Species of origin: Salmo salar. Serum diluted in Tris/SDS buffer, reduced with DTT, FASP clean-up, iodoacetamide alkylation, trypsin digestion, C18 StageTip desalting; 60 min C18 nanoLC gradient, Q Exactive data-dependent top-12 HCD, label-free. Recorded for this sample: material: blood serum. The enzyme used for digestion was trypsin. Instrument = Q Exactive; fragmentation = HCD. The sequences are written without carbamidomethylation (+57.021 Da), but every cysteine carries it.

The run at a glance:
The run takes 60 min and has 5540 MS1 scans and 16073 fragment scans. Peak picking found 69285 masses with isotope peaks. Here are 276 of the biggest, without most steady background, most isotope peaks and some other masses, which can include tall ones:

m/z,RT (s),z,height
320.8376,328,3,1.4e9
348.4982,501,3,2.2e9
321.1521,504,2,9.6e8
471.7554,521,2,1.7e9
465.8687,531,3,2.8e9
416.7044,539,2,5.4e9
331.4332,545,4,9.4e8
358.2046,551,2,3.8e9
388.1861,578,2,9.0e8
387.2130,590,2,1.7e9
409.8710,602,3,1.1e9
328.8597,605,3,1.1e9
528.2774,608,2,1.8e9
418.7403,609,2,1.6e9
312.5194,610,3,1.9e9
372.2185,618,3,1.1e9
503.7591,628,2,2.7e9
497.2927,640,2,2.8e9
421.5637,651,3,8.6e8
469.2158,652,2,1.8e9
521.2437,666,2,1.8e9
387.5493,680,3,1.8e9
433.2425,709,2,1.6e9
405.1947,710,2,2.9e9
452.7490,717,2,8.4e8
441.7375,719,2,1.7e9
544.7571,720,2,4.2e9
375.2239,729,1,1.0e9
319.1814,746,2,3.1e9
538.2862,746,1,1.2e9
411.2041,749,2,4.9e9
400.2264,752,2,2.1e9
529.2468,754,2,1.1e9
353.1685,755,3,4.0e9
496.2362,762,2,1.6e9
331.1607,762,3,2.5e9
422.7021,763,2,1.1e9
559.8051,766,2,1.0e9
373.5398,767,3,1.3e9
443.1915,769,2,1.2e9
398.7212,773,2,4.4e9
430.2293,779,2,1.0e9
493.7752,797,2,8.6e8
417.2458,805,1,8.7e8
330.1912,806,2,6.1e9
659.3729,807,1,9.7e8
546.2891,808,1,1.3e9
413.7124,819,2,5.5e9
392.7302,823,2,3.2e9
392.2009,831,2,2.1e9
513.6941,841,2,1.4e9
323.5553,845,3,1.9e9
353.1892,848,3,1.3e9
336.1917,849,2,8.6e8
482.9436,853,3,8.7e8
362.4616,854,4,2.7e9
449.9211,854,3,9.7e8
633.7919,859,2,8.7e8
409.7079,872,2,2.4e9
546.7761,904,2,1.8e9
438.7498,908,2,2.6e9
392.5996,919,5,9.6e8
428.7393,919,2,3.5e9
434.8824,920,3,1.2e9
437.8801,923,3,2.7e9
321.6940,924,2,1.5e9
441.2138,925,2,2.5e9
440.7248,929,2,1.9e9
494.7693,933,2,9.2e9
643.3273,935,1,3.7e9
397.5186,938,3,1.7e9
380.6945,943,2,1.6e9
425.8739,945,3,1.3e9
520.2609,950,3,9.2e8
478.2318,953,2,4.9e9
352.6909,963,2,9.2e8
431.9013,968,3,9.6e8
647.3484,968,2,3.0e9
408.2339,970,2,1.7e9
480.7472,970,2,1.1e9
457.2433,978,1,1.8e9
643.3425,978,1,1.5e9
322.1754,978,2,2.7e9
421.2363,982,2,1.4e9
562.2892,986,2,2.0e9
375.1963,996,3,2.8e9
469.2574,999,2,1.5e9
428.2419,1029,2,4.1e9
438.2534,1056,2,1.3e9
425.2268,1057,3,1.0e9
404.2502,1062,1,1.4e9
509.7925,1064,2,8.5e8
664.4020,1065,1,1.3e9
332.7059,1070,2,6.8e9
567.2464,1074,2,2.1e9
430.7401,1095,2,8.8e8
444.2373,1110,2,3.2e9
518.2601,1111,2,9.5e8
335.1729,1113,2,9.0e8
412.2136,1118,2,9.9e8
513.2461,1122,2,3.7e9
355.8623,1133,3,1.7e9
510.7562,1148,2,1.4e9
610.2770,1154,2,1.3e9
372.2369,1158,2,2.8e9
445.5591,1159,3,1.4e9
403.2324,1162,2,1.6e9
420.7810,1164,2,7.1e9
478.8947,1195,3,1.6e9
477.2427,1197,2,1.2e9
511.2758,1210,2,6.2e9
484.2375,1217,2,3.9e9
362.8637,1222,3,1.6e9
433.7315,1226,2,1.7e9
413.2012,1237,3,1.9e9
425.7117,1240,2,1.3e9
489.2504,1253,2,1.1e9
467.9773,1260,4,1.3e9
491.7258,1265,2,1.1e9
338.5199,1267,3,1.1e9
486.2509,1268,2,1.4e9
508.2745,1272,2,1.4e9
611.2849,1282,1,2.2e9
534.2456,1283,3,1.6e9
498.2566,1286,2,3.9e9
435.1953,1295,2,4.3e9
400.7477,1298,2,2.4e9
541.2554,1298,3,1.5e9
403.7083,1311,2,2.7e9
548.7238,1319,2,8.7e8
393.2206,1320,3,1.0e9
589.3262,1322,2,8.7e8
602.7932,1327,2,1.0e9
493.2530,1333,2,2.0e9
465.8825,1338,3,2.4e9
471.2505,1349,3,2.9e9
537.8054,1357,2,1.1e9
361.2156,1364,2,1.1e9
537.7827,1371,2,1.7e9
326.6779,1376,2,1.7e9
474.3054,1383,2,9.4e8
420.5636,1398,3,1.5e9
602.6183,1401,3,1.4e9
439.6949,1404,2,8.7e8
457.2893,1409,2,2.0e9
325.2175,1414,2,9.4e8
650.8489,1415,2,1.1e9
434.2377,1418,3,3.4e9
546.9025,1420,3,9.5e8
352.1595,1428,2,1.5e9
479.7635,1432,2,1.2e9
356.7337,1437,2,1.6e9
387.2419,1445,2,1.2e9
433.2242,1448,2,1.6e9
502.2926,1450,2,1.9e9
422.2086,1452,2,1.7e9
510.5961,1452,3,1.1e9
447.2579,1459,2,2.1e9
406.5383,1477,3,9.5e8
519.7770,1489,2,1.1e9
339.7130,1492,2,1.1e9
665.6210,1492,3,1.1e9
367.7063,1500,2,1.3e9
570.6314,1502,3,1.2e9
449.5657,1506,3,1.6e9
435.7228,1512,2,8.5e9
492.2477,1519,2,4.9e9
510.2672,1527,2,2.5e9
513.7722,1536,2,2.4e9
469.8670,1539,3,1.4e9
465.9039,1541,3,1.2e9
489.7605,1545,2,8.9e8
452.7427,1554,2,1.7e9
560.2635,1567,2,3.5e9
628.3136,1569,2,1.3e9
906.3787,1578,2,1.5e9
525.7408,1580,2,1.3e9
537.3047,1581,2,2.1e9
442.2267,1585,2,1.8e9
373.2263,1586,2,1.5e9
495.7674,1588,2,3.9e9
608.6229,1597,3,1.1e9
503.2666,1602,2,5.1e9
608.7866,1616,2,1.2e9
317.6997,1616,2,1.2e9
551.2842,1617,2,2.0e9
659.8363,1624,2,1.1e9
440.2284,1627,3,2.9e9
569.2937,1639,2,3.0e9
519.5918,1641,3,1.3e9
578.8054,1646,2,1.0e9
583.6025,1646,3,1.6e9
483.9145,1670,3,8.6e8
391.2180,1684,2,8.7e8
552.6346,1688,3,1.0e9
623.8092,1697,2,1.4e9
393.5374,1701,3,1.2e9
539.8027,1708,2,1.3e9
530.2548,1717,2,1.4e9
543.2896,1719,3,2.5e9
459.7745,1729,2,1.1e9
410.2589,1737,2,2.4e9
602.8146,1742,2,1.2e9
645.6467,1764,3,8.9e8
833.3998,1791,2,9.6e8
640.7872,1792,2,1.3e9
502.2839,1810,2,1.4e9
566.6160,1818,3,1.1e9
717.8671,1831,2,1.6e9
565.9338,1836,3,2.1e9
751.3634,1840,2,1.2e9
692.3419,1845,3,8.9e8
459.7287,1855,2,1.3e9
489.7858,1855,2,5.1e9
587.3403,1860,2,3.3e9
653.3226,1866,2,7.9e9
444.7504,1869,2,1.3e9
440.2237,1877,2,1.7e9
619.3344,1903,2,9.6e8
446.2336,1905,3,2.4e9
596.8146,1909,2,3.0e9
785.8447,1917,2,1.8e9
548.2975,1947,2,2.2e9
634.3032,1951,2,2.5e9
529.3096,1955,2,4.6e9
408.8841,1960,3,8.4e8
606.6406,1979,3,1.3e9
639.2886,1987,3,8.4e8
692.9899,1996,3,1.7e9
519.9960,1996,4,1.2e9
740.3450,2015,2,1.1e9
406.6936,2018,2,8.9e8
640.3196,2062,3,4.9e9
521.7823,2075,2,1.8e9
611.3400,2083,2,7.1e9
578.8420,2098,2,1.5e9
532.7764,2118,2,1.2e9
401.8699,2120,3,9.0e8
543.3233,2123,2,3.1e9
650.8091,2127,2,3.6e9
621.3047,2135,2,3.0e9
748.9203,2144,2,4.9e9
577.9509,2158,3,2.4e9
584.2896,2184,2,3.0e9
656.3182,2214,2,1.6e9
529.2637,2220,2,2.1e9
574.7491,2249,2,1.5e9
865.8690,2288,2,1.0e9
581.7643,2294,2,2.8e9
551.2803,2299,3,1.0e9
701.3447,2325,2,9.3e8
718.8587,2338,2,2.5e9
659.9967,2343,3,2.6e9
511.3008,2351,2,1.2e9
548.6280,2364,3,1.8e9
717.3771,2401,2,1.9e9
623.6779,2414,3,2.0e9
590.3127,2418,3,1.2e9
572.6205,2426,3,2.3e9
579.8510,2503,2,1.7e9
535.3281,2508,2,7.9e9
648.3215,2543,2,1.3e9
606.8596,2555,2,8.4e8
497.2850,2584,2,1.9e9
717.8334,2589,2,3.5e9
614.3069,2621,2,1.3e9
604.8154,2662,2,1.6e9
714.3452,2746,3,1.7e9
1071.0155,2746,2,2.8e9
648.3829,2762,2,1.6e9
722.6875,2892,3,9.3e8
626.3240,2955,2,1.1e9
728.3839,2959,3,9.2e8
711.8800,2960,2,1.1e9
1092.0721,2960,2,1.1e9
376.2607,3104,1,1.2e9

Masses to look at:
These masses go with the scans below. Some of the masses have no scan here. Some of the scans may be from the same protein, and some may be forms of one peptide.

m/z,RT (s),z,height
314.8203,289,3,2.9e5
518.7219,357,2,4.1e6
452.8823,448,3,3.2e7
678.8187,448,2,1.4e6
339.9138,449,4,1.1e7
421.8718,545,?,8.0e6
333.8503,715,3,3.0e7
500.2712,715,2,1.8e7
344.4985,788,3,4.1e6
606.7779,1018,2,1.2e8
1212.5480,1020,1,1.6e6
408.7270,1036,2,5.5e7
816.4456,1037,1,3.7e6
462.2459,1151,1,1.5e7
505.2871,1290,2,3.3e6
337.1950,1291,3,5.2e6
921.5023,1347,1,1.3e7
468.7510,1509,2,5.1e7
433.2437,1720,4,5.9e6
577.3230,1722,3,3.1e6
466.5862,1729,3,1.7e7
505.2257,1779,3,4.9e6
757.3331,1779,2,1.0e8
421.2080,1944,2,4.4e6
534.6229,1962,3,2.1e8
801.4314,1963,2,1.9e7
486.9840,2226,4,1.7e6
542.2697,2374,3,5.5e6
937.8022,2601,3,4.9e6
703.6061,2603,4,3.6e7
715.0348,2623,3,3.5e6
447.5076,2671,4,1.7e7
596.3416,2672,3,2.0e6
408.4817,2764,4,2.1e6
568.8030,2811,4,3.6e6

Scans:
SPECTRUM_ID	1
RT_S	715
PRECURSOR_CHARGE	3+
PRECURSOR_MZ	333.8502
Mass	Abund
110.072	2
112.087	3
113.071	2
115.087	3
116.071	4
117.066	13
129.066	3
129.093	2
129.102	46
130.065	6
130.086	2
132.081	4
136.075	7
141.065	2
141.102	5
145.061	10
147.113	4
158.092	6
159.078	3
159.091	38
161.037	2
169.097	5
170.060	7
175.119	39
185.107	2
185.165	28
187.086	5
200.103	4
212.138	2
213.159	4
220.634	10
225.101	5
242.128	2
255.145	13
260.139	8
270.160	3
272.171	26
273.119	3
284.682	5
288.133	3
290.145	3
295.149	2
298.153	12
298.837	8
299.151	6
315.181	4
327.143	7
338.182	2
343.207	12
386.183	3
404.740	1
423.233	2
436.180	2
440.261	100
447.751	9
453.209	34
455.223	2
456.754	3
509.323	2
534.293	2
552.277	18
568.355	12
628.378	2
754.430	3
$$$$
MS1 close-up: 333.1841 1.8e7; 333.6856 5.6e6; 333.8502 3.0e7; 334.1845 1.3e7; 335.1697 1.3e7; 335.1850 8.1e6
Assigned peaks: 175.119 y1 +R, 272.171 y2 +P, 343.207 y3 +A, 440.261 y4 +P, 220.634 y4 2+, 568.355 y5 +K, 284.682 y5 2+, 754.430 y6 +W, 456.754 y8 2+ +GT, 145.061 b2 +SG, 158.092 y1-NH3, 255.145 y2-NH3, 423.233 y4-NH3, 447.751 y8-H2O 2+, 117.066 a2, 141.065 internal GT-H2O, 141.102 internal PA-CO, 159.078 internal GT, 169.097 internal PA, 260.139 internal TW-CO, 288.133 internal TW, 315.181 internal WK, 112.087 imm R-NH3, 159.091 imm W
Putative peptide: SGTWKPAPR 99%
From: C3/C5 convertase (LOC106563698, A0A1S3L2E5)

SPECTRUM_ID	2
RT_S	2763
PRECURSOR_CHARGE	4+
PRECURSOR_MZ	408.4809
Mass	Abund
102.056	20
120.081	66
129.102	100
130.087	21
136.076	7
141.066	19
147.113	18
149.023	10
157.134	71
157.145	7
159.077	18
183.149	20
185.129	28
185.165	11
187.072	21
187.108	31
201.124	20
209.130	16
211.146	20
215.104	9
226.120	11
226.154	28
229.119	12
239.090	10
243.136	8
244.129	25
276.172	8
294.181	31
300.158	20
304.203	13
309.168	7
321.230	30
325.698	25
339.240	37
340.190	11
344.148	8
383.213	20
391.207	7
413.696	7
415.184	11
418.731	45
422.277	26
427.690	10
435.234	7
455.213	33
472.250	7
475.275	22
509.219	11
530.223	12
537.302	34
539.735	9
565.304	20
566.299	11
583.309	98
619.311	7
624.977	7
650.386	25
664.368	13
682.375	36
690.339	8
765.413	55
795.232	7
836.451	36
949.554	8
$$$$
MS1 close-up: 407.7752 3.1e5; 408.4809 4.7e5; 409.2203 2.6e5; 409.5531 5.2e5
Assigned peaks: 147.113 y1 +K, 294.181 y2 +F, 422.277 y3 +K, 537.302 y4 +D, 650.386 y5 +L, 325.698 y5 2+, 765.413 y6 +D, 383.213 y6 2+, 836.451 y7 +A, 418.731 y7 2+, 475.275 y8 2+ +L, 226.154 b2 +KP, 339.240 b3 +L, 583.309 b5 +ED, 682.375 b6 +V, 129.102 y1-H2O, 130.087 y1-NH3, 276.172 y2-H2O, 209.130 b2-NH3, 321.230 b3-H2O, 565.304 b5-H2O, 664.368 b6-H2O, 157.134 internal LA-CO, 159.077 internal AD-CO, 183.149 internal PL-CO, 185.129 internal LA, 187.072 internal AD, 187.108 internal DV-CO, 201.124 internal DL-CO, 211.146 internal PL, 215.104 internal DV, 229.119 internal DL, 243.136 internal LE, 244.129 internal DK, 300.158 internal LAD, 340.190 internal PLE, 344.148 internal EDV, 415.184 internal ADLD, 455.213 internal PLED, 102.056 imm E, 120.081 imm F
Putative peptide: KPLEDVLADLDKFK 99%
From: C3/C5 convertase (LOC106563698, A0A1S3L2E5)

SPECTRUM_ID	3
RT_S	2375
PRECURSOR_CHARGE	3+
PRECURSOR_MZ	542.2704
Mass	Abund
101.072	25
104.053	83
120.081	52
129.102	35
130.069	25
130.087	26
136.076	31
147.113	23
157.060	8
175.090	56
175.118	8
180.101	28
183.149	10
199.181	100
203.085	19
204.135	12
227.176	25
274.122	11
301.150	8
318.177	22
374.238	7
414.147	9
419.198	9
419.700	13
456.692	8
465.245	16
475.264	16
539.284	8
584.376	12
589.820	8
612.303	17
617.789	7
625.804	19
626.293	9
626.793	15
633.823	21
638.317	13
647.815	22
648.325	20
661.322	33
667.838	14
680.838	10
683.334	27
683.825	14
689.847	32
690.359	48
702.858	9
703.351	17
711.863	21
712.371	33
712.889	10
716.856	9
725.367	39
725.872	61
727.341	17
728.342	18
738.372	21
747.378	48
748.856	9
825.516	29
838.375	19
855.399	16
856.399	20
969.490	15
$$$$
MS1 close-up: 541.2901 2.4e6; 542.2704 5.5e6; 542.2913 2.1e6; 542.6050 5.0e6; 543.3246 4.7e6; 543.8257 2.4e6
Assigned peaks: 147.113 y1 +K, 374.238 y3 +NL, 584.376 y5 +PL, 711.863 y13 2+, 747.378 y14 2+ +A, 203.085 b2 +MA, 274.122 b3 +A, 129.102 y1-H2O, 130.087 y1-NH3, 667.838 y12-NH3 2+, 702.858 y13-H2O 2+, 703.351 y13-NH3 2+, 738.372 y14-H2O 2+, 175.090 a2, 104.053 imm M, 712.371 y13 2+ M+1
Putative peptide: MAATEVEGITPLNLK with a potassium ion in place of a proton (+37.956 Da) (unlocalised) 40%
From: C3/C5 convertase (LOC106563698, A0A1S3L2E5), if the peptide is right

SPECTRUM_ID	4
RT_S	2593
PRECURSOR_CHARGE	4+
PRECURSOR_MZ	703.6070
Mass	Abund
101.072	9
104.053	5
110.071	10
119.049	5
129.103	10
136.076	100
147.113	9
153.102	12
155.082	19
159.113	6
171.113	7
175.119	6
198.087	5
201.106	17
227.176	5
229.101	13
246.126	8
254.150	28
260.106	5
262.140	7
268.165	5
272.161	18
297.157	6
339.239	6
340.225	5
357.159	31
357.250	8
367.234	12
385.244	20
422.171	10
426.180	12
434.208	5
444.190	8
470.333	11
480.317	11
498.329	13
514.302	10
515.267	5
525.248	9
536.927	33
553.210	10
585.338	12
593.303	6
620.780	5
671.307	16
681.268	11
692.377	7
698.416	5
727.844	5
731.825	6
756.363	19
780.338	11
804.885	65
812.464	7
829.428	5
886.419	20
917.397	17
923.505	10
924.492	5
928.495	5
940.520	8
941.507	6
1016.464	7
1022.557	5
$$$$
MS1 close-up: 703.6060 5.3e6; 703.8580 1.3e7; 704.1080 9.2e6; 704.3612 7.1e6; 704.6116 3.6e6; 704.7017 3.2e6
Assigned peaks: 147.113 y1 +K, 262.140 y2 +D, 422.171 y3 +C, 553.210 y4 +M, 681.268 y5 +Q, 780.338 y6 +V, 917.397 y7 +H, 1016.464 y8 +V, 620.780 y10 2+ +SH, 671.307 y11 2+ +T, 727.844 y12 2+ +I, 756.363 y13 2+ +G, 804.885 y14 2+ +P, 536.927 y14 3+, 886.419 y15 2+ +Y, 171.113 b2 +IG, 272.161 b3 +T, 385.244 b4 +L, 498.329 b5 +L, 941.507 b9, 129.103 y1-H2O, 153.102 b2-H2O, 254.150 b3-H2O, 367.234 b4-H2O, 480.317 b5-H2O, 923.505 b9-H2O, 924.492 b9-NH3, 357.250 a4, 470.333 a5, 155.082 internal PG, 201.106 internal PM-CO, 227.176 internal LL, 229.101 internal PM, 260.106 internal MQ, 268.165 internal PGI, 357.159 internal PMQ, 444.190 internal PMQS, 593.303 internal PGITSH, 101.072 imm Q, 104.053 imm M, 110.071 imm H, 136.076 imm Y
Putative peptide: IGTLLPMQSVYPGITSHVHVQMCDK 99%
From: Leukocyte cell-derived chemotaxin-2 isoform X1 (LOC106604583, A0A1S3RSY3)

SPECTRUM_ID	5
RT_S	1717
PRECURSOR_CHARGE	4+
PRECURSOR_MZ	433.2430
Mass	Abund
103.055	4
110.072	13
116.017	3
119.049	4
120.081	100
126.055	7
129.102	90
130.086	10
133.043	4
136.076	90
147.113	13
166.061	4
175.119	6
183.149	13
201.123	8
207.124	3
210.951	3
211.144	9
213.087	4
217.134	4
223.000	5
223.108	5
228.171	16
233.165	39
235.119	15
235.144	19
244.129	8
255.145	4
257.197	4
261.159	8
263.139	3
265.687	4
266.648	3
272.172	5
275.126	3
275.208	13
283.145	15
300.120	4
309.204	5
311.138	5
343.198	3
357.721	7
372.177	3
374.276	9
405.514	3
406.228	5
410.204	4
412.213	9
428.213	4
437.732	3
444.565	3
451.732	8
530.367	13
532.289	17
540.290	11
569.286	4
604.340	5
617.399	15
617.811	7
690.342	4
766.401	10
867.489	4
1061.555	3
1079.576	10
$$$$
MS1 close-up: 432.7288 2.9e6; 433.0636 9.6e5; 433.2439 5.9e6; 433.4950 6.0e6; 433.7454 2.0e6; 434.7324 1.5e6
Assigned peaks: 147.113 y1 +K, 275.208 y2 +K, 374.276 y3 +V, 530.367 y5 +GV, 265.687 y5 2+, 617.399 y6 +S, 309.204 y6 2+, 867.489 y8 +SY, 1079.576 y10 +PD, 540.290 y10 2+, 604.340 y11 2+ +K, 261.159 b2 +LF, 129.102 y1-H2O, 130.086 y1-NH3, 257.197 y2-H2O, 1061.555 y10-H2O, 233.165 a2, 213.087 internal PD, 228.171 internal VK, 235.144 internal YV-CO, 244.129 internal SGV, 263.139 internal YV, 283.145 internal FY-CO, 300.120 internal PDS, 311.138 internal FY, 343.198 internal SGVV, 428.213 internal KPDS, 120.081 imm F, 136.076 imm Y
Putative peptide: LFYVKPDSYSGVVKK 99%
From: Leukocyte cell-derived chemotaxin-2 isoform X1 (LOC106604583, A0A1S3RSY3)

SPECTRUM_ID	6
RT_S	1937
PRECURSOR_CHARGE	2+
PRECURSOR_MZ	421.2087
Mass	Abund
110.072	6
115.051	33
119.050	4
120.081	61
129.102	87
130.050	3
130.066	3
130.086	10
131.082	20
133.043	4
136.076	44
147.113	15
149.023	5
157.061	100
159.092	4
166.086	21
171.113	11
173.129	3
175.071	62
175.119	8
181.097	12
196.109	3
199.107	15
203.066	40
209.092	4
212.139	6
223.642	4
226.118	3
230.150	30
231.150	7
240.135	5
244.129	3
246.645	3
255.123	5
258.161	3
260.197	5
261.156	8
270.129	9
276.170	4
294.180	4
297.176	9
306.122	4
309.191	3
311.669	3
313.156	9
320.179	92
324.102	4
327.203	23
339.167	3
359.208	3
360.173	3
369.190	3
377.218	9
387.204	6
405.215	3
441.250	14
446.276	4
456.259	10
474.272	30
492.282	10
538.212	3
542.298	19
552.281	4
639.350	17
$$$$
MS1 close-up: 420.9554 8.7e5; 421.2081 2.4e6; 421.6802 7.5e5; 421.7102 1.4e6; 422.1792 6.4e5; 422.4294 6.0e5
Assigned peaks: 166.086 y1 +F, 313.156 y2 +F, 441.250 y3 +K, 542.298 y4 +T, 639.350 y5 +P, 320.179 y5 2+, 203.066 b2 +SD, 175.071 a2, 309.191 internal PTK-H2O, 327.203 internal PTK, 359.208 internal TKF-H2O, 377.218 internal TKF, 474.272 internal PTKF, 120.081 imm F
Putative peptide: SDPTKFF 80%
From: a variant or close relative of Leukocyte cell-derived chemotaxin-2 isoform X1 (LOC106604583, A0A1S3RSY3), if the peptide is right

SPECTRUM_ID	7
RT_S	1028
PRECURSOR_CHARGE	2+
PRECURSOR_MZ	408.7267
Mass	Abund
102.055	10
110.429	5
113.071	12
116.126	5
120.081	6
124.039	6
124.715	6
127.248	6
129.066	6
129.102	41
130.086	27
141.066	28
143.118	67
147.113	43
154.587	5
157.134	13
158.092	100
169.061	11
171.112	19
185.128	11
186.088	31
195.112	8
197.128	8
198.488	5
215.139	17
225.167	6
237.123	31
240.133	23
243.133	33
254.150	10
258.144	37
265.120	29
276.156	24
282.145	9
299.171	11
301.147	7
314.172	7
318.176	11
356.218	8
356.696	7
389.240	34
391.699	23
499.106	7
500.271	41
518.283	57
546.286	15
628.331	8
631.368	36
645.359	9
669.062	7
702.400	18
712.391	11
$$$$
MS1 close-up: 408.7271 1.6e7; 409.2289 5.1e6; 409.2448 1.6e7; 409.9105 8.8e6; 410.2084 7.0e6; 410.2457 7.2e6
Assigned peaks: 147.113 y1 +K, 276.156 y2 +E, 389.240 y3 +L, 518.283 y4 +E, 631.368 y5 +I, 702.400 y6 +A, 186.088 b2 +NA, 299.171 b3 +I, 129.102 y1-H2O, 130.086 y1-NH3, 258.144 y2-H2O, 500.271 y4-H2O, 169.061 b2-NH3, 282.145 b3-NH3, 158.092 a2, 157.134 internal AI-CO, 185.128 internal AI, 215.139 internal IE-CO, 243.133 internal IE, 314.172 internal AIE, 356.218 internal IEL, 102.055 imm E
Putative peptide: NAIELEK 99%
From: C3/C5 convertase (LOC106563698, A0A1S3L2E5)

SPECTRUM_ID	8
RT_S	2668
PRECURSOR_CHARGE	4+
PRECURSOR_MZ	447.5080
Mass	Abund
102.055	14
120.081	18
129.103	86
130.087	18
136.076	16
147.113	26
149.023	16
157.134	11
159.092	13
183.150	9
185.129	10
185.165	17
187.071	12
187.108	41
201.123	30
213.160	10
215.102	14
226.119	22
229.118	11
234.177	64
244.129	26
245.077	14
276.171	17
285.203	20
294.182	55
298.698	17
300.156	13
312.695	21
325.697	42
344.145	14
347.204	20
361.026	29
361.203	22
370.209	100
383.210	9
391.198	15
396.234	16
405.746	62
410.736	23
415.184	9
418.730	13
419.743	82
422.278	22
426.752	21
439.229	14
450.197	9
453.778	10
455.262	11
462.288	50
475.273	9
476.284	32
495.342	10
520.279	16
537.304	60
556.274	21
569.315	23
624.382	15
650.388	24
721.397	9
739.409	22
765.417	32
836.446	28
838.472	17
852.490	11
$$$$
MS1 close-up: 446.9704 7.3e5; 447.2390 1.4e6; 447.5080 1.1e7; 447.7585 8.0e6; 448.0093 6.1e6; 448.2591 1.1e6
Relative to scan 2, the neutral mass is about 156.11 Da heavier. Recurring here: that scan's y4, y5, y5 2+, y6, y6 2+, y7, y7 2+ and y8 2+. Moved by the same mass: scan 2's b3 to 495.342 (b4 here), b5 to 739.409 (b6 here), b6 to 838.472 (b7 here).
Assigned peaks: 147.113 y1 +K, 294.182 y2 +F, 422.278 y3 +K, 537.304 y4 +D, 650.388 y5 +L, 325.697 y5 2+, 765.417 y6 +D, 383.210 y6 2+, 836.446 y7 +A, 418.730 y7 2+, 475.273 y8 2+ +L, 285.203 b2 +RK, 495.342 b4 +PL, 624.382 b5 +E, 312.695 b5 2+, 739.409 b6 +D, 370.209 b6 2+, 838.472 b7 +V, 419.743 b7 2+, 476.284 b8 2+ +L, 569.315 b10 2+ +AD, 129.103 y1-H2O, 130.087 y1-NH3, 276.171 y2-H2O, 520.279 y4-NH3, 721.397 b6-H2O, 361.203 b6-H2O 2+, 410.736 b7-H2O 2+, 157.134 internal LA-CO, 185.129 internal LA, 185.165 internal VL-CO, 187.071 internal AD, 187.108 internal DV-CO, 201.123 internal DL-CO, 213.160 internal VL, 215.102 internal DV, 229.118 internal DL, 244.129 internal DK, 245.077 internal ED, 300.156 internal LAD, 344.145 internal EDV, 391.198 internal DKF, 415.184 internal ADLD, 102.055 imm E, 120.081 imm F
Putative peptide: RKPLEDVLADLDKFK 99%
From: C3/C5 convertase (LOC106563698, A0A1S3L2E5)

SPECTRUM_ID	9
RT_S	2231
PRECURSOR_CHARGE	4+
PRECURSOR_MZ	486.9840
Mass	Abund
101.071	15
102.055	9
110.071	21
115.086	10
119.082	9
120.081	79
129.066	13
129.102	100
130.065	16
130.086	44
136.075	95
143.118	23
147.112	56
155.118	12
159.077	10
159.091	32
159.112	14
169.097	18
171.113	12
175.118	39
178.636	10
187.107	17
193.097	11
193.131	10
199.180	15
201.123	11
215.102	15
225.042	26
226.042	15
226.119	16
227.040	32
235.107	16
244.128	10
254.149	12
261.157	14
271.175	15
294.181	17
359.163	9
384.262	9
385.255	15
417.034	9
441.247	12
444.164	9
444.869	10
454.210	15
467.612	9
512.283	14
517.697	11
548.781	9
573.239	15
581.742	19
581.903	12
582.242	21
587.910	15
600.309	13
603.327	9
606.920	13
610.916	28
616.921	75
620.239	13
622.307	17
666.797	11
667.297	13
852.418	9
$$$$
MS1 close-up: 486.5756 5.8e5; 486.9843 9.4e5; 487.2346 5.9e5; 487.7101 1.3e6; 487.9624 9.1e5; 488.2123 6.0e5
Assigned peaks: 147.112 y1 +K, 294.181 y2 +F, 454.210 y3 +C, 581.742 y10 2+, 666.797 y12 2+ +GI, 271.175 b3 +KAA, 384.262 b4 +I, 129.102 y1-H2O, 130.086 y1-NH3, 573.239 y10-NH3 2+, 254.149 b3-NH3, 120.081 imm F, 582.242 y10 2+ M+1, 667.297 y12 2+ M+1
Putative peptide: KAAINDGINLSGEGLCFK and a calcium ion in place of two protons (+37.947 Da), position not fixed by the fragments 40%
From: Leukocyte cell-derived chemotaxin-2 isoform X1 (LOC106604583, A0A1S3RSY3), if the peptide is right

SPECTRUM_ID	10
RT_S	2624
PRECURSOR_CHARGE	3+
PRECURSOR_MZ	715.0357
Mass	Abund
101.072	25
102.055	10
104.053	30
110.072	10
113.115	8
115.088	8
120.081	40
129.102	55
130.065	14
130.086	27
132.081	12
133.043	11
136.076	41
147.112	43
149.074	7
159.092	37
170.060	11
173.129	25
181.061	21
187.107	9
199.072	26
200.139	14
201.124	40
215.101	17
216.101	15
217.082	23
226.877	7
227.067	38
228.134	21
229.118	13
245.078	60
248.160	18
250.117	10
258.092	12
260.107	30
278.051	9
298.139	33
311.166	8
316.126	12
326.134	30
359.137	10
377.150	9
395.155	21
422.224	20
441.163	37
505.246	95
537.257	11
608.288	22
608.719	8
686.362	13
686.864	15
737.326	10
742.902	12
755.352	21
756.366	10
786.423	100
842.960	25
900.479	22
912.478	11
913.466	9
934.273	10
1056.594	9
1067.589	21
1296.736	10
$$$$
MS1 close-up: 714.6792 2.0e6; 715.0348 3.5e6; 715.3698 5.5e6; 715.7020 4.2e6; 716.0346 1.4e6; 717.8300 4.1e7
Assigned peaks: 147.112 y1 +K, 248.160 y2 +T, 505.246 y4 +PC, 686.362 y11 2+, 742.902 y12 2+ +I, 786.423 y13 2+ +S, 842.960 y14 2+ +I, 900.479 y15 2+ +D, 245.078 b2 +ED, 129.102 y1-H2O, 130.086 y1-NH3, 227.067 b2-H2O, 326.134 b3-H2O, 441.163 b4-H2O, 102.055 a1, 217.082 a2, 359.137 internal PCT, 133.043 imm C(cam), 686.864 y11 2+ M+1
Putative peptide: EDVDISINIRPICIPCTK 99%
From: C3/C5 convertase (LOC106563698, A0A1S3L2E5)

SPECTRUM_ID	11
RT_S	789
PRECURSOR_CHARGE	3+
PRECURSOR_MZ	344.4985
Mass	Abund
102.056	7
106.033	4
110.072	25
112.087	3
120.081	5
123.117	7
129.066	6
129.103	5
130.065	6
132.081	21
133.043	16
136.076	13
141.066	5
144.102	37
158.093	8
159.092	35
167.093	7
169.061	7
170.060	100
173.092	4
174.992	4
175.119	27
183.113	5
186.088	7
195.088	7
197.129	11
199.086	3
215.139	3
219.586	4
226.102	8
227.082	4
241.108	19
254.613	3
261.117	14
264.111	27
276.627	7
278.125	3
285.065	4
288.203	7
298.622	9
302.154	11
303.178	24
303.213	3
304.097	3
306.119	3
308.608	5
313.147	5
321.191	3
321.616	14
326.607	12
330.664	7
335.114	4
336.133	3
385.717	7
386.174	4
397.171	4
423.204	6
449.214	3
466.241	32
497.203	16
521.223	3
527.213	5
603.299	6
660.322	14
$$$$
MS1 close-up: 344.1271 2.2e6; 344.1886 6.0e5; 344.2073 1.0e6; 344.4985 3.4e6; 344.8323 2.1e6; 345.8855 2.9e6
Assigned peaks: 175.119 y1 +R, 303.178 y3 +GA, 466.241 y4 +Y, 603.299 y5 +H, 302.154 y5 2+, 660.322 y6 +G, 330.664 y6 2+, 423.204 y8 2+ +GQ, 158.093 y1-NH3, 449.214 y4-NH3, 110.072 imm H, 112.087 imm R-NH3, 136.076 imm Y, 159.092 imm W
Putative peptide: WGQGHYGAR 99%
From: a variant or close relative of Leukocyte cell-derived chemotaxin-2 isoform X1 (LOC106604583, A0A1S3RSY3)

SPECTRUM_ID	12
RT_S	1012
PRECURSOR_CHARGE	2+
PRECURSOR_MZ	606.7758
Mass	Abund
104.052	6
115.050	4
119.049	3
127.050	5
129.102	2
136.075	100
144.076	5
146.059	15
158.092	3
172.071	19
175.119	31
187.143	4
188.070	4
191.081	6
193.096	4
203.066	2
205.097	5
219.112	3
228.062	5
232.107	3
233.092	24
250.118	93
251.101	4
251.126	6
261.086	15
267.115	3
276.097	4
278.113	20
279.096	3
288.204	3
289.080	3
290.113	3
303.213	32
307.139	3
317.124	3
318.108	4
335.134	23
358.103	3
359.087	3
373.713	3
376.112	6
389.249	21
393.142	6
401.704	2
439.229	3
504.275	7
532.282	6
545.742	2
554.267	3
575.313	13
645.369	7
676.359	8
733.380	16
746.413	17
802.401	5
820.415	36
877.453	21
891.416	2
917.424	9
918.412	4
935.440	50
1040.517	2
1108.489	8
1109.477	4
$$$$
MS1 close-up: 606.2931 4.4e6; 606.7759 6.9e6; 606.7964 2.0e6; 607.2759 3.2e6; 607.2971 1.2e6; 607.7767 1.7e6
Assigned peaks: 175.119 y1 +R, 288.204 y2 +I, 389.249 y3 +T, 504.275 y4 +D, 575.313 y5 +A, 676.359 y6 +T, 733.380 y7 +G, 820.415 y8 +S, 935.440 y9 +D, 278.113 b2 +NY, 393.142 b3 +D, 158.092 y1-NH3, 802.401 y8-H2O, 401.704 y8-H2O 2+, 917.424 y9-H2O, 918.412 y9-NH3, 261.086 b2-NH3, 376.112 b3-NH3, 250.118 a2, 203.066 internal DS, 251.101 internal YD-CO, 279.096 internal YD, 136.075 imm Y
Putative peptide: NYDSGTADTIR 99%
From: C3/C5 convertase (LOC106563698, A0A1S3L2E5)
Further peaks fit a co-eluting peptide: NGYMTINDKR/2 at m/z 606.29, with 172.071 b2, 303.213 y2, 335.134 b3, 532.282 y4, 645.369 y5, 746.413 y6, 877.453 y7, 1040.517 y8

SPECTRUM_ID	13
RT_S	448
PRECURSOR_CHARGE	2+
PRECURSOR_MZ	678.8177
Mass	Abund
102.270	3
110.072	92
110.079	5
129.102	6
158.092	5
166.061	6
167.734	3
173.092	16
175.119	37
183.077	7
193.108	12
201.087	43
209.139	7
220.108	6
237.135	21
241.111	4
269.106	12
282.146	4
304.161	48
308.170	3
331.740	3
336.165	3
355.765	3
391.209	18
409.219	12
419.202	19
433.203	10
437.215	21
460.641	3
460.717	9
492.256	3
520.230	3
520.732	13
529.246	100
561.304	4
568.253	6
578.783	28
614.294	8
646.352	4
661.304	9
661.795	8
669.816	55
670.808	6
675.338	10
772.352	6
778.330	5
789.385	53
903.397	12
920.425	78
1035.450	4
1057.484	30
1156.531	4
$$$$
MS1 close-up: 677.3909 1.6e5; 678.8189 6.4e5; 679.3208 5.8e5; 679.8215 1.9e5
Assigned peaks: 175.119 y1 +R, 304.161 y2 +E, 433.203 y3 +E, 561.304 y4 +K, 675.338 y5 +N, 789.385 y6 +N, 920.425 y7 +M, 460.717 y7 2+, 1057.484 y8 +H, 529.246 y8 2+, 578.783 y9 2+ +V, 614.294 y10 2+ +A, 201.087 b2 +EA, 437.215 b4 +VH, 568.253 b5 +M, 158.092 y1-NH3, 772.352 y6-NH3, 903.397 y7-NH3, 520.732 y8-NH3 2+, 183.077 b2-H2O, 282.146 b3-H2O, 419.202 b4-H2O, 778.330 b7-H2O, 173.092 a2, 409.219 a4, 669.816 parent-H2O 2+, 209.139 internal VH-CO, 237.135 internal VH, 241.111 internal HM-CO, 269.106 internal HM, 308.170 internal AVH, 110.072 imm H
Putative peptide: EAVHMNNKEER 99%
From: C3/C5 convertase (LOC106563698, A0A1S3L2E5)

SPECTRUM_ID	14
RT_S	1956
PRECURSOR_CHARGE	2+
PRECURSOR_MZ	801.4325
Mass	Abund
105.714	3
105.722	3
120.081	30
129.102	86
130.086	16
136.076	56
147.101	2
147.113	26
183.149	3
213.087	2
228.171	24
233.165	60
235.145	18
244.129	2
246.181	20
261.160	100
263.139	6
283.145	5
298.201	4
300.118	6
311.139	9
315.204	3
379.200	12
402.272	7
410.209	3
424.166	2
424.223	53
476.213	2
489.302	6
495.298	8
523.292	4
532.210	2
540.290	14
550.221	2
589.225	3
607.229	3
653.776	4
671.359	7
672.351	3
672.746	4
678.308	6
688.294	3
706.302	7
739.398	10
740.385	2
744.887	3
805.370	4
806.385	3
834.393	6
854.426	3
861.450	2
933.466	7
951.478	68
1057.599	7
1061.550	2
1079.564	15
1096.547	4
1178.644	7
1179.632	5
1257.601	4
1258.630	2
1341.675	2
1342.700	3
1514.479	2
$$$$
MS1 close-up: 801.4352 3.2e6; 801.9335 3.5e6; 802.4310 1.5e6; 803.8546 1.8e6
Relative to scan 5, this peptide measures about 128.09 Da lighter. Recurring here: scan 5's b2 and y1. Shifted by that mass: that scan's y3 to 246.181 (y2 here), y5 to 402.272 (y4 here), y6 to 489.302 (y5 here), y8 to 739.398 (y7 here), y10 to 951.478 (y9 here).
Assigned peaks: 147.113 y1 +K, 246.181 y2 +V, 402.272 y4 +GV, 489.302 y5 +S, 739.398 y7 +SY, 854.426 y8 +D, 951.478 y9 +P, 1079.564 y10 +K, 540.290 y10 2+, 1178.644 y11 +V, 671.359 y12 2+ +Y, 744.887 y13 2+ +F, 261.160 b2 +LF, 424.223 b3 +Y, 523.292 b4 +V, 129.102 y1-H2O, 130.086 y1-NH3, 228.171 y2-H2O, 933.466 b8-NH3, 233.165 a2, 495.298 a4, 213.087 internal PD, 235.145 internal YV-CO, 244.129 internal SGV, 263.139 internal YV, 283.145 internal FY-CO, 300.118 internal PDS, 311.139 internal FY, 410.209 internal FYV, 120.081 imm F, 136.076 imm Y
Putative peptide: LFYVKPDSYSGVVK 99%
From: Leukocyte cell-derived chemotaxin-2 isoform X1 (LOC106604583, A0A1S3RSY3)

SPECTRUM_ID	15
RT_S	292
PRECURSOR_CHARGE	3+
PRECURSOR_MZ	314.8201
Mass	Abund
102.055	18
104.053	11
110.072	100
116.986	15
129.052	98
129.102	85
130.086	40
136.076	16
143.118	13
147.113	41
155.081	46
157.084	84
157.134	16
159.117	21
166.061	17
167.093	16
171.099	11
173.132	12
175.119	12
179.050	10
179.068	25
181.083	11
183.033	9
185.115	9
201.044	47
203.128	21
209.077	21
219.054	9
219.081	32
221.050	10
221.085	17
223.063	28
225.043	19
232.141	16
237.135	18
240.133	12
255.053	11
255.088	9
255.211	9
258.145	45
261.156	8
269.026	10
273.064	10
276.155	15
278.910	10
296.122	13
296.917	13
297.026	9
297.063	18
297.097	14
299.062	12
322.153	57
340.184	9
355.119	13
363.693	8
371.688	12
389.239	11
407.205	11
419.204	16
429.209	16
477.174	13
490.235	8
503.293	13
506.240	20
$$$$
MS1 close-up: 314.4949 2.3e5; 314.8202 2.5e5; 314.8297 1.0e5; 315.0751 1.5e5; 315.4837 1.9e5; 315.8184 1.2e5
Relative to scan 13, the neutral mass is about 414.18 Da lighter. Shifted by that mass, divided by the ion's charge: that scan's y5 to 261.156 (y2 here), y7 to 506.240 (y4 here), y8 2+ to 322.153 (y5 2+ here), y9 2+ to 371.688 (y6 2+ here), y10 2+ to 407.205 (y7 2+ here).
Assigned peaks: 147.113 y1 +K, 261.156 y2 +N, 506.240 y4 +MN, 322.153 y5 2+ +H, 371.688 y6 2+ +V, 407.205 y7 2+ +A, 129.102 y1-H2O, 130.086 y1-NH3, 419.204 b4-H2O, 102.055 a1, 104.053 imm M, 110.072 imm H
Putative peptide: EAVHMNNK 99%
From: C3/C5 convertase (LOC106563698, A0A1S3L2E5)

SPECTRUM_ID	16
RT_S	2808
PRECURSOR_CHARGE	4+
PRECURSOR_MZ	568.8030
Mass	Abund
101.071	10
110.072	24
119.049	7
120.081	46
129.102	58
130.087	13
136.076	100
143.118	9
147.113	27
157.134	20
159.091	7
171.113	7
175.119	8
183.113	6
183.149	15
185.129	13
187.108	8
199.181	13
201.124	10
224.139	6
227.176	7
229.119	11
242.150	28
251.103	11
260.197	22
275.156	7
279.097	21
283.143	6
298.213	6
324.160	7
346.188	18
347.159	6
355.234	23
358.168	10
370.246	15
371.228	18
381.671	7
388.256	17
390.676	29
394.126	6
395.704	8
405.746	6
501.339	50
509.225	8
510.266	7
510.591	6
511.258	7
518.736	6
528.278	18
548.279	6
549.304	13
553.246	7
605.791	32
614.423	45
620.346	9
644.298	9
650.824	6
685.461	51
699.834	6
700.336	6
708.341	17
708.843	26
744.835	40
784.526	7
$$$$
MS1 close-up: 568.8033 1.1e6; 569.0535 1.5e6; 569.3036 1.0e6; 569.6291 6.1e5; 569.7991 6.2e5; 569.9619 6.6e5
Assigned peaks: 147.113 y1 +K, 260.197 y2 +L, 388.256 y3 +Q, 501.339 y4 +I, 614.423 y5 +L, 685.461 y6 +A, 784.526 y7 +V, 528.278 b5, 548.279 b9 2+, 605.791 b10 2+ +D, 744.835 b12 2+ +YD, 129.102 y1-H2O, 130.087 y1-NH3, 370.246 y3-H2O, 371.228 y3-NH3, 510.266 b5-H2O, 143.118 internal GI-CO, 157.134 internal AL-CO, 171.113 internal GI, 185.129 internal AL, 199.181 internal LI-CO, 227.176 internal LI, 242.150 internal IQ, 251.103 internal YD-CO, 279.097 internal YD, 298.213 internal ALI, 355.234 internal LIQ, 394.126 internal DYD, 101.071 imm Q, 120.081 imm F, 136.076 imm Y
Putative peptide: KNDGIKEFYDYDVALIQLK 99%
From: C3/C5 convertase (LOC106563698, A0A1S3L2E5)

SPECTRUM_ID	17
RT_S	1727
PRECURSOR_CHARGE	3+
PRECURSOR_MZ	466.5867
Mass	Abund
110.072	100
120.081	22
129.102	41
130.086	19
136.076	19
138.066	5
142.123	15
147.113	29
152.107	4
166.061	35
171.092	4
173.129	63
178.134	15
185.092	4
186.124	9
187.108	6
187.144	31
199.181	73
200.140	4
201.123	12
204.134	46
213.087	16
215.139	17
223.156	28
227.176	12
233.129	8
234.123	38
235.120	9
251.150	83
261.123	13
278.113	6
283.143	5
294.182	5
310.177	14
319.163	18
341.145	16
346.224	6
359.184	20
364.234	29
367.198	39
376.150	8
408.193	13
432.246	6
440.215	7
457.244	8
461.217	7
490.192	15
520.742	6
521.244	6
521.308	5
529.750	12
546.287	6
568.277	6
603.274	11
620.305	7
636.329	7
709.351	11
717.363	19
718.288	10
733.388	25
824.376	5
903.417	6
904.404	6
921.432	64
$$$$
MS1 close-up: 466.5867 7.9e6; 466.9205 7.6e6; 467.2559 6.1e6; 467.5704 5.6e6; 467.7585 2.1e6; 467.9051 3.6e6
Assigned peaks: 147.113 y1 +K, 204.134 y2 +G, 319.163 y3 +N[Deamidated], 432.246 y4 +I, 546.287 y5 +N, 709.351 y6 +Y, 824.376 y7 +D, 921.432 y8 +P, 461.217 y8 2+, 529.750 y9 2+ +H, 227.176 b2 +II, 129.102 y1-H2O, 130.086 y1-NH3, 186.124 y2-H2O, 187.108 y2-NH3, 903.417 y8-H2O, 904.404 y8-NH3, 520.742 y9-H2O 2+, 199.181 a2, 364.234 internal ILH, 376.150 internal PDY, 490.192 internal PDYN, 603.274 internal PDYNI, 110.072 imm H, 136.076 imm Y, 521.244 y9-H2O 2+ M+1
Putative peptide: IILHPDYNIN[Deamidated]GK 99%
From: C3/C5 convertase (LOC106563698, A0A1S3L2E5)

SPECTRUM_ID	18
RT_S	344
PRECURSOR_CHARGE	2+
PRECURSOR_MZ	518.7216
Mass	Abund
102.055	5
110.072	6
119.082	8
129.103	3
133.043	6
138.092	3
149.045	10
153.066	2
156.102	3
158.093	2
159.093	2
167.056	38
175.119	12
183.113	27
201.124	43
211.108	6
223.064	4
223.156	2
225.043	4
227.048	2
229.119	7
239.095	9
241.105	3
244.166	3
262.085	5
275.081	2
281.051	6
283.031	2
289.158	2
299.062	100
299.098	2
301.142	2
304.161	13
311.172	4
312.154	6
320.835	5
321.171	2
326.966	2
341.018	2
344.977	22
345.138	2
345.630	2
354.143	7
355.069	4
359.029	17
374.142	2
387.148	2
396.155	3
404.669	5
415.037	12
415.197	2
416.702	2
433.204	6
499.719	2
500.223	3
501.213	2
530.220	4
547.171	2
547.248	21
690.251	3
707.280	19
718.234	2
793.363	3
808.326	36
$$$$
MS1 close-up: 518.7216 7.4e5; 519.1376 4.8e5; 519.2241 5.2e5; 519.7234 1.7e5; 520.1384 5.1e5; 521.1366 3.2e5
Assigned peaks: 175.119 y1 +R, 304.161 y2 +E, 433.204 y3 +E, 547.248 y4 +N, 707.280 y5 +C, 354.143 y5 2+, 808.326 y6 +T, 404.669 y6 2+, 229.119 b2 +EV, 158.093 y1-NH3, 415.197 y3-H2O, 530.220 y4-NH3, 690.251 y5-NH3, 345.138 y5-H2O 2+, 345.630 y5-NH3 2+, 396.155 y6-NH3 2+, 211.108 b2-H2O, 312.154 b3-H2O, 102.055 a1, 201.124 a2, 133.043 imm C(cam)
Putative peptide: EVTCNEER 99%
From: C3/C5 convertase (LOC106563698, A0A1S3L2E5)

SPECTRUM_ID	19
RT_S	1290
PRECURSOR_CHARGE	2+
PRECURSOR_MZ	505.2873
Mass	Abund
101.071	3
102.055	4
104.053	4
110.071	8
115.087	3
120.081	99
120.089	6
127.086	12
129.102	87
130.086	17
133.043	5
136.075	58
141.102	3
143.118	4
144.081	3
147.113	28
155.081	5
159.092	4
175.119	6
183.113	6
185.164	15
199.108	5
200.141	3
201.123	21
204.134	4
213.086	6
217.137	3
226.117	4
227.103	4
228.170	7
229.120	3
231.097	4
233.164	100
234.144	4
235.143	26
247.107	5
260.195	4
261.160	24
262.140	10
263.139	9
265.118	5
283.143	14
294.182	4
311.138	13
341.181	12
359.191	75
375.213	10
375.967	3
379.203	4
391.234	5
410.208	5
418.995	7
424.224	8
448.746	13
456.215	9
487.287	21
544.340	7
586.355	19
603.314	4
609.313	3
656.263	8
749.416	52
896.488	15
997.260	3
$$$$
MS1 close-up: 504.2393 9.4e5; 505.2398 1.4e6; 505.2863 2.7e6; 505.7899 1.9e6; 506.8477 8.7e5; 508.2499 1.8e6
Assigned peaks: 147.113 y1 +K, 262.140 y2 +D, 359.191 y3 +P, 487.287 y4 +K, 586.355 y5 +V, 749.416 y6 +Y, 375.213 y6 2+, 896.488 y7 +F, 448.746 y7 2+, 261.160 b2 +LF, 424.224 b3 +Y, 129.102 y1-H2O, 130.086 y1-NH3, 341.181 y3-H2O, 235.143 y4-H2O 2+, 233.164 a2, 213.086 internal PD, 228.170 internal VK, 263.139 internal YV, 283.143 internal FY-CO, 311.138 internal FY, 391.234 internal YVK, 410.208 internal FYV, 120.081 imm F, 136.075 imm Y
Putative peptide: LFYVKPDK 99%
From: a variant or close relative of Leukocyte cell-derived chemotaxin-2 isoform X1 (LOC106604583, A0A1S3RSY3)

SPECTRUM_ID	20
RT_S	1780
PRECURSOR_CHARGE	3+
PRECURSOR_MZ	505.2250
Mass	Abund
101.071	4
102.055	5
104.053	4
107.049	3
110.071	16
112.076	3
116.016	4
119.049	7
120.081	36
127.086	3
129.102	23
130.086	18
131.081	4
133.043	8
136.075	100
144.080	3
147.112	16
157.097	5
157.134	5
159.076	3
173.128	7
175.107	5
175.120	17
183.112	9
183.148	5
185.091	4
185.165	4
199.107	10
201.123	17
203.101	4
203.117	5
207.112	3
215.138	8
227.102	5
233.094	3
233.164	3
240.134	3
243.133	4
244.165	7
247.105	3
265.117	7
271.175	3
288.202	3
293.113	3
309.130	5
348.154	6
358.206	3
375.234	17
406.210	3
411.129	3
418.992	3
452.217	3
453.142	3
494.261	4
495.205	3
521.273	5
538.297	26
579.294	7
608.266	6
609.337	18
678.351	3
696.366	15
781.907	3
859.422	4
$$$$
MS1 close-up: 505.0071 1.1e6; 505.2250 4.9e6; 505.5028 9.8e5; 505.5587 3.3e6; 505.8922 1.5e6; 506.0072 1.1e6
Assigned peaks: 175.120 y1 +R, 288.202 y2 +L, 375.234 y3 +S, 538.297 y4 +Y, 609.337 y5 +A, 696.366 y6 +S, 859.422 y7 +Y, 203.101 b2 +TT, 495.205 b4 +YE, 271.175 y2-NH3, 358.206 y3-NH3, 521.273 y4-NH3, 678.351 y6-H2O, 185.091 b2-H2O, 348.154 b3-H2O, 175.107 a2, 131.081 internal SA-CO, 159.076 internal SA, 173.128 internal SL-CO, 183.112 internal SL-H2O, 201.123 internal SL, 247.105 internal TY-H2O, 265.117 internal TY, 293.113 internal YE, 411.129 internal CYS, 453.142 internal YEC, 102.055 imm E, 133.043 imm C(cam), 136.075 imm Y
Putative peptide: TTYECYSAYSLR 99%
From: C3/C5 convertase (LOC106563698, A0A1S3L2E5)

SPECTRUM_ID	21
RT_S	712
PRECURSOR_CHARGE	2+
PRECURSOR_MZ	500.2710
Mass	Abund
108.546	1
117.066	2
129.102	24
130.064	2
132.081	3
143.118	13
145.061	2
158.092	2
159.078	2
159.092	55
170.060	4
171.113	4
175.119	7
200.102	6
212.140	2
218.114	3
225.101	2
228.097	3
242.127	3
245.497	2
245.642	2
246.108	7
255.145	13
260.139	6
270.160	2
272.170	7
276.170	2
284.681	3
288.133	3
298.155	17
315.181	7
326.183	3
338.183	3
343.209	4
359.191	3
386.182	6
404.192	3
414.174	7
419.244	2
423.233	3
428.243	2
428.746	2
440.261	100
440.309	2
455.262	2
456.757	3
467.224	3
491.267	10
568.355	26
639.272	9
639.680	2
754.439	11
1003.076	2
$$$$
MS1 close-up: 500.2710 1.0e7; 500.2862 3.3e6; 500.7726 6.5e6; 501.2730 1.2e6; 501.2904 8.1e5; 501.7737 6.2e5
The same neutral mass as scan 1, at another charge and at about the same time. Recurring here: that scan's y1, y2, y3, y4, y5, y5 2+, y6 and y8 2+.
Assigned peaks: 175.119 y1 +R, 272.170 y2 +P, 343.209 y3 +A, 440.261 y4 +P, 568.355 y5 +K, 284.681 y5 2+, 754.439 y6 +W, 428.243 y7 2+ +T, 456.757 y8 2+ +G, 145.061 b2 +SG, 246.108 b3 +T, 158.092 y1-NH3, 255.145 y2-NH3, 326.183 y3-NH3, 423.233 y4-NH3, 276.170 y5-NH3 2+, 419.244 y7-H2O 2+, 228.097 b3-H2O, 414.174 b4-H2O, 117.066 a2, 218.114 a3, 491.267 parent-H2O 2+, 159.078 internal GT, 260.139 internal TW-CO, 288.133 internal TW, 315.181 internal WK, 159.092 imm W, 428.746 y7 2+ M+1
Putative peptide: SGTWKPAPR 99%
From: C3/C5 convertase (LOC106563698, A0A1S3L2E5)

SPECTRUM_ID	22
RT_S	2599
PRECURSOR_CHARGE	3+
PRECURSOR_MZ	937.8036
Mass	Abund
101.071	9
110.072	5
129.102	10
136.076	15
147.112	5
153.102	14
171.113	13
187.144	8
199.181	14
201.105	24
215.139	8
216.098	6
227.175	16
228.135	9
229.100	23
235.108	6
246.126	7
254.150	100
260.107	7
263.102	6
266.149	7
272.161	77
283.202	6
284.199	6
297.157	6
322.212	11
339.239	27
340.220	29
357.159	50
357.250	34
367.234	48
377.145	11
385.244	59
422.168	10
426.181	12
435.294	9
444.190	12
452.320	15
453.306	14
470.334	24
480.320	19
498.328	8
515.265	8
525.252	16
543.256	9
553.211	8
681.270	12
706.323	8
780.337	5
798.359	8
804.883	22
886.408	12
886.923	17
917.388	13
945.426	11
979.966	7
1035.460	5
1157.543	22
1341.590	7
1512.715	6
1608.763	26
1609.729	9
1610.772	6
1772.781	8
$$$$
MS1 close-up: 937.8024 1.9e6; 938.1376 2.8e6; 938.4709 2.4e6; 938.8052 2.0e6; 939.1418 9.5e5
Same neutral mass as scan 4, in a different charge state and at about the same time. Shared peaks include scan 4's y1, y3, y4, y5, y6, y7, y14 2+ and y15 2+.
Assigned peaks: 147.112 y1 +K, 422.168 y3 +CD, 553.211 y4 +M, 681.270 y5 +Q, 780.337 y6 +V, 917.388 y7 +H, 1341.590 y11, 1608.763 y14 +PGI, 804.883 y14 2+, 886.408 y15 2+ +Y, 1157.543 y20 2+, 171.113 b2 +IG, 272.161 b3 +T, 385.244 b4 +L, 498.328 b5 +L, 129.102 y1-H2O, 153.102 b2-H2O, 254.150 b3-H2O, 367.234 b4-H2O, 480.320 b5-H2O, 357.250 a4, 470.334 a5, 187.144 internal TL-CO, 199.181 internal LL-CO, 201.105 internal PM-CO, 215.139 internal TL, 216.098 internal QS, 227.175 internal LL, 228.135 internal VQ, 229.100 internal PM, 260.107 internal MQ, 357.159 internal PMQ, 444.190 internal PMQS, 543.256 internal PMQSV, 706.323 internal PMQSVY, 101.071 imm Q, 110.072 imm H, 136.076 imm Y
Putative peptide: IGTLLPMQSVYPGITSHVHVQMCDK 99%
From: Leukocyte cell-derived chemotaxin-2 isoform X1 (LOC106604583, A0A1S3RSY3)

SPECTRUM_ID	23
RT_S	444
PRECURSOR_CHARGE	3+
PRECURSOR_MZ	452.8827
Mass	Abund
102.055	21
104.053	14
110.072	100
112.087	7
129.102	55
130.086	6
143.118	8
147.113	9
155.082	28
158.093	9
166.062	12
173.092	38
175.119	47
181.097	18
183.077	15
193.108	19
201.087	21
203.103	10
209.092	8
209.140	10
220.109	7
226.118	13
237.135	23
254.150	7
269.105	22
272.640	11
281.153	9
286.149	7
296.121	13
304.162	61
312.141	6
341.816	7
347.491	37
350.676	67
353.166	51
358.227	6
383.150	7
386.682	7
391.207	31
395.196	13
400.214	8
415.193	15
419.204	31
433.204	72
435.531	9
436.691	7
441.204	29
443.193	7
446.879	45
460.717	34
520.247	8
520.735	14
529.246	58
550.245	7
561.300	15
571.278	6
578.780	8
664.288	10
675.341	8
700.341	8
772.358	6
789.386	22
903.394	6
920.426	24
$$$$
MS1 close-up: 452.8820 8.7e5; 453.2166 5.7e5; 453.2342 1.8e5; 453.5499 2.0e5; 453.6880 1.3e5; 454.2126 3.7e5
Same neutral mass as scan 13, at another charge and at about the same time. The peaks in common include that scan's y3, y4, y5, y6, y7, y7 2+, y8 2+ and y9 2+.
Assigned peaks: 175.119 y1 +R, 304.162 y2 +E, 433.204 y3 +E, 561.300 y4 +K, 281.153 y4 2+, 675.341 y5 +N, 789.386 y6 +N, 395.196 y6 2+, 920.426 y7 +M, 460.717 y7 2+, 529.246 y8 2+ +H, 353.166 y8 3+, 578.780 y9 2+ +V, 201.087 b2 +EA, 158.093 y1-NH3, 286.149 y2-H2O, 415.193 y3-H2O, 272.640 y4-NH3 2+, 772.358 y6-NH3, 386.682 y6-NH3 2+, 903.394 y7-NH3, 520.735 y8-NH3 2+, 183.077 b2-H2O, 419.204 b4-H2O, 550.245 b5-H2O, 664.288 b6-H2O, 102.055 a1, 173.092 a2, 446.879 parent-H2O 3+, 209.140 internal VH-CO, 237.135 internal VH, 269.105 internal HM, 383.150 internal HMN, 104.053 imm M, 110.072 imm H, 112.087 imm R-NH3
Putative peptide: EAVHMNNKEER 99%
From: C3/C5 convertase (LOC106563698, A0A1S3L2E5)

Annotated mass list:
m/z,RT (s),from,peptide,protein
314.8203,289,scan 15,EAVHMNNK,C3/C5 convertase (A0A1S3L2E5)
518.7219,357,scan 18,EVTCNEER,C3/C5 convertase (A0A1S3L2E5)
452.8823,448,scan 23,EAVHMNNKEER,C3/C5 convertase (A0A1S3L2E5)
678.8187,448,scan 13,EAVHMNNKEER,C3/C5 convertase (A0A1S3L2E5)
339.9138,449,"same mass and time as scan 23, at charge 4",EAVHMNNKEER,C3/C5 convertase (A0A1S3L2E5)
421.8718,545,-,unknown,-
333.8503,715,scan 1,SGTWKPAPR,C3/C5 convertase (A0A1S3L2E5)
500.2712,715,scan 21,SGTWKPAPR,C3/C5 convertase (A0A1S3L2E5)
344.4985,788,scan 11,WGQGHYGAR,a variant or close relative of Leukocyte cell-derived chemotaxin-2 isoform X1 (A0A1S3RSY3)
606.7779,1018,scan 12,NYDSGTADTIR,C3/C5 convertase (A0A1S3L2E5)
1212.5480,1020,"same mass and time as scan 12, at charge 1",NYDSGTADTIR,C3/C5 convertase (A0A1S3L2E5)
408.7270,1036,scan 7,NAIELEK,C3/C5 convertase (A0A1S3L2E5)
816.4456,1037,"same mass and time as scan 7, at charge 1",NAIELEK,C3/C5 convertase (A0A1S3L2E5)
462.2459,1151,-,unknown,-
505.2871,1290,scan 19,LFYVKPDK,a variant or close relative of Leukocyte cell-derived chemotaxin-2 isoform X1 (A0A1S3RSY3)
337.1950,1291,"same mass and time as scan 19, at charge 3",LFYVKPDK,a variant or close relative of Leukocyte cell-derived chemotaxin-2 isoform X1 (A0A1S3RSY3)
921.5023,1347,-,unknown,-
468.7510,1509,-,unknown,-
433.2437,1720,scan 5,LFYVKPDSYSGVVKK,Leukocyte cell-derived chemotaxin-2 isoform X1 (A0A1S3RSY3)
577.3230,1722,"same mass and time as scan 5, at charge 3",LFYVKPDSYSGVVKK,Leukocyte cell-derived chemotaxin-2 isoform X1 (A0A1S3RSY3)
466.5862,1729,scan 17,IILHPDYNIN[Deamidated]GK,C3/C5 convertase (A0A1S3L2E5)
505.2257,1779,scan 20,TTYECYSAYSLR,C3/C5 convertase (A0A1S3L2E5)
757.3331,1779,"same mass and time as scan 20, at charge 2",TTYECYSAYSLR,C3/C5 convertase (A0A1S3L2E5)
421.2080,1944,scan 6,SDPTKFF (uncertain),"a variant or close relative of Leukocyte cell-derived chemotaxin-2 isoform X1 (A0A1S3RSY3), if the peptide is right"
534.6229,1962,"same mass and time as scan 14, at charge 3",LFYVKPDSYSGVVK,Leukocyte cell-derived chemotaxin-2 isoform X1 (A0A1S3RSY3)
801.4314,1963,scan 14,LFYVKPDSYSGVVK,Leukocyte cell-derived chemotaxin-2 isoform X1 (A0A1S3RSY3)
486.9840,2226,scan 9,"KAAINDGINLSGEGLCFK and a calcium ion in place of two protons (+37.947 Da), position not fixed by the fragments (only a guess)","Leukocyte cell-derived chemotaxin-2 isoform X1 (A0A1S3RSY3), if the peptide is right"
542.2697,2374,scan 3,MAATEVEGITPLNLK with a potassium ion in place of a proton (+37.956 Da) (unlocalised) (only a guess),"C3/C5 convertase (A0A1S3L2E5), if the peptide is right"
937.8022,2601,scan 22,IGTLLPMQSVYPGITSHVHVQMCDK,Leukocyte cell-derived chemotaxin-2 isoform X1 (A0A1S3RSY3)
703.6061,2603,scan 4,IGTLLPMQSVYPGITSHVHVQMCDK,Leukocyte cell-derived chemotaxin-2 isoform X1 (A0A1S3RSY3)
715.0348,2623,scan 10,EDVDISINIRPICIPCTK,C3/C5 convertase (A0A1S3L2E5)
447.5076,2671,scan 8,RKPLEDVLADLDKFK,C3/C5 convertase (A0A1S3L2E5)
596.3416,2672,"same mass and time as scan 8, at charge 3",RKPLEDVLADLDKFK,C3/C5 convertase (A0A1S3L2E5)
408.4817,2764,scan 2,KPLEDVLADLDKFK,C3/C5 convertase (A0A1S3L2E5)
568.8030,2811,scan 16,KNDGIKEFYDYDVALIQLK,C3/C5 convertase (A0A1S3L2E5)

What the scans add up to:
- Scans 1, 2, 7, 8, 10, 12, 13, 15, 16, 17, 18, 20, 21 and 23: 12 peptides of C3/C5 convertase (LOC106563698, A0A1S3L2E5). These scans cover residues 27-34, 75-83, 119-130, 324-338, 401-411, 449-455, 475-485 and 548-596 of its 773 residues. Scan 3 may belong here too.
- Scans 4, 5, 11, 14, 19 and 22: 5 peptides of Leukocyte cell-derived chemotaxin-2 isoform X1 (LOC106604583, A0A1S3RSY3) or of its close relatives. Scans 6 and 9 may belong here too.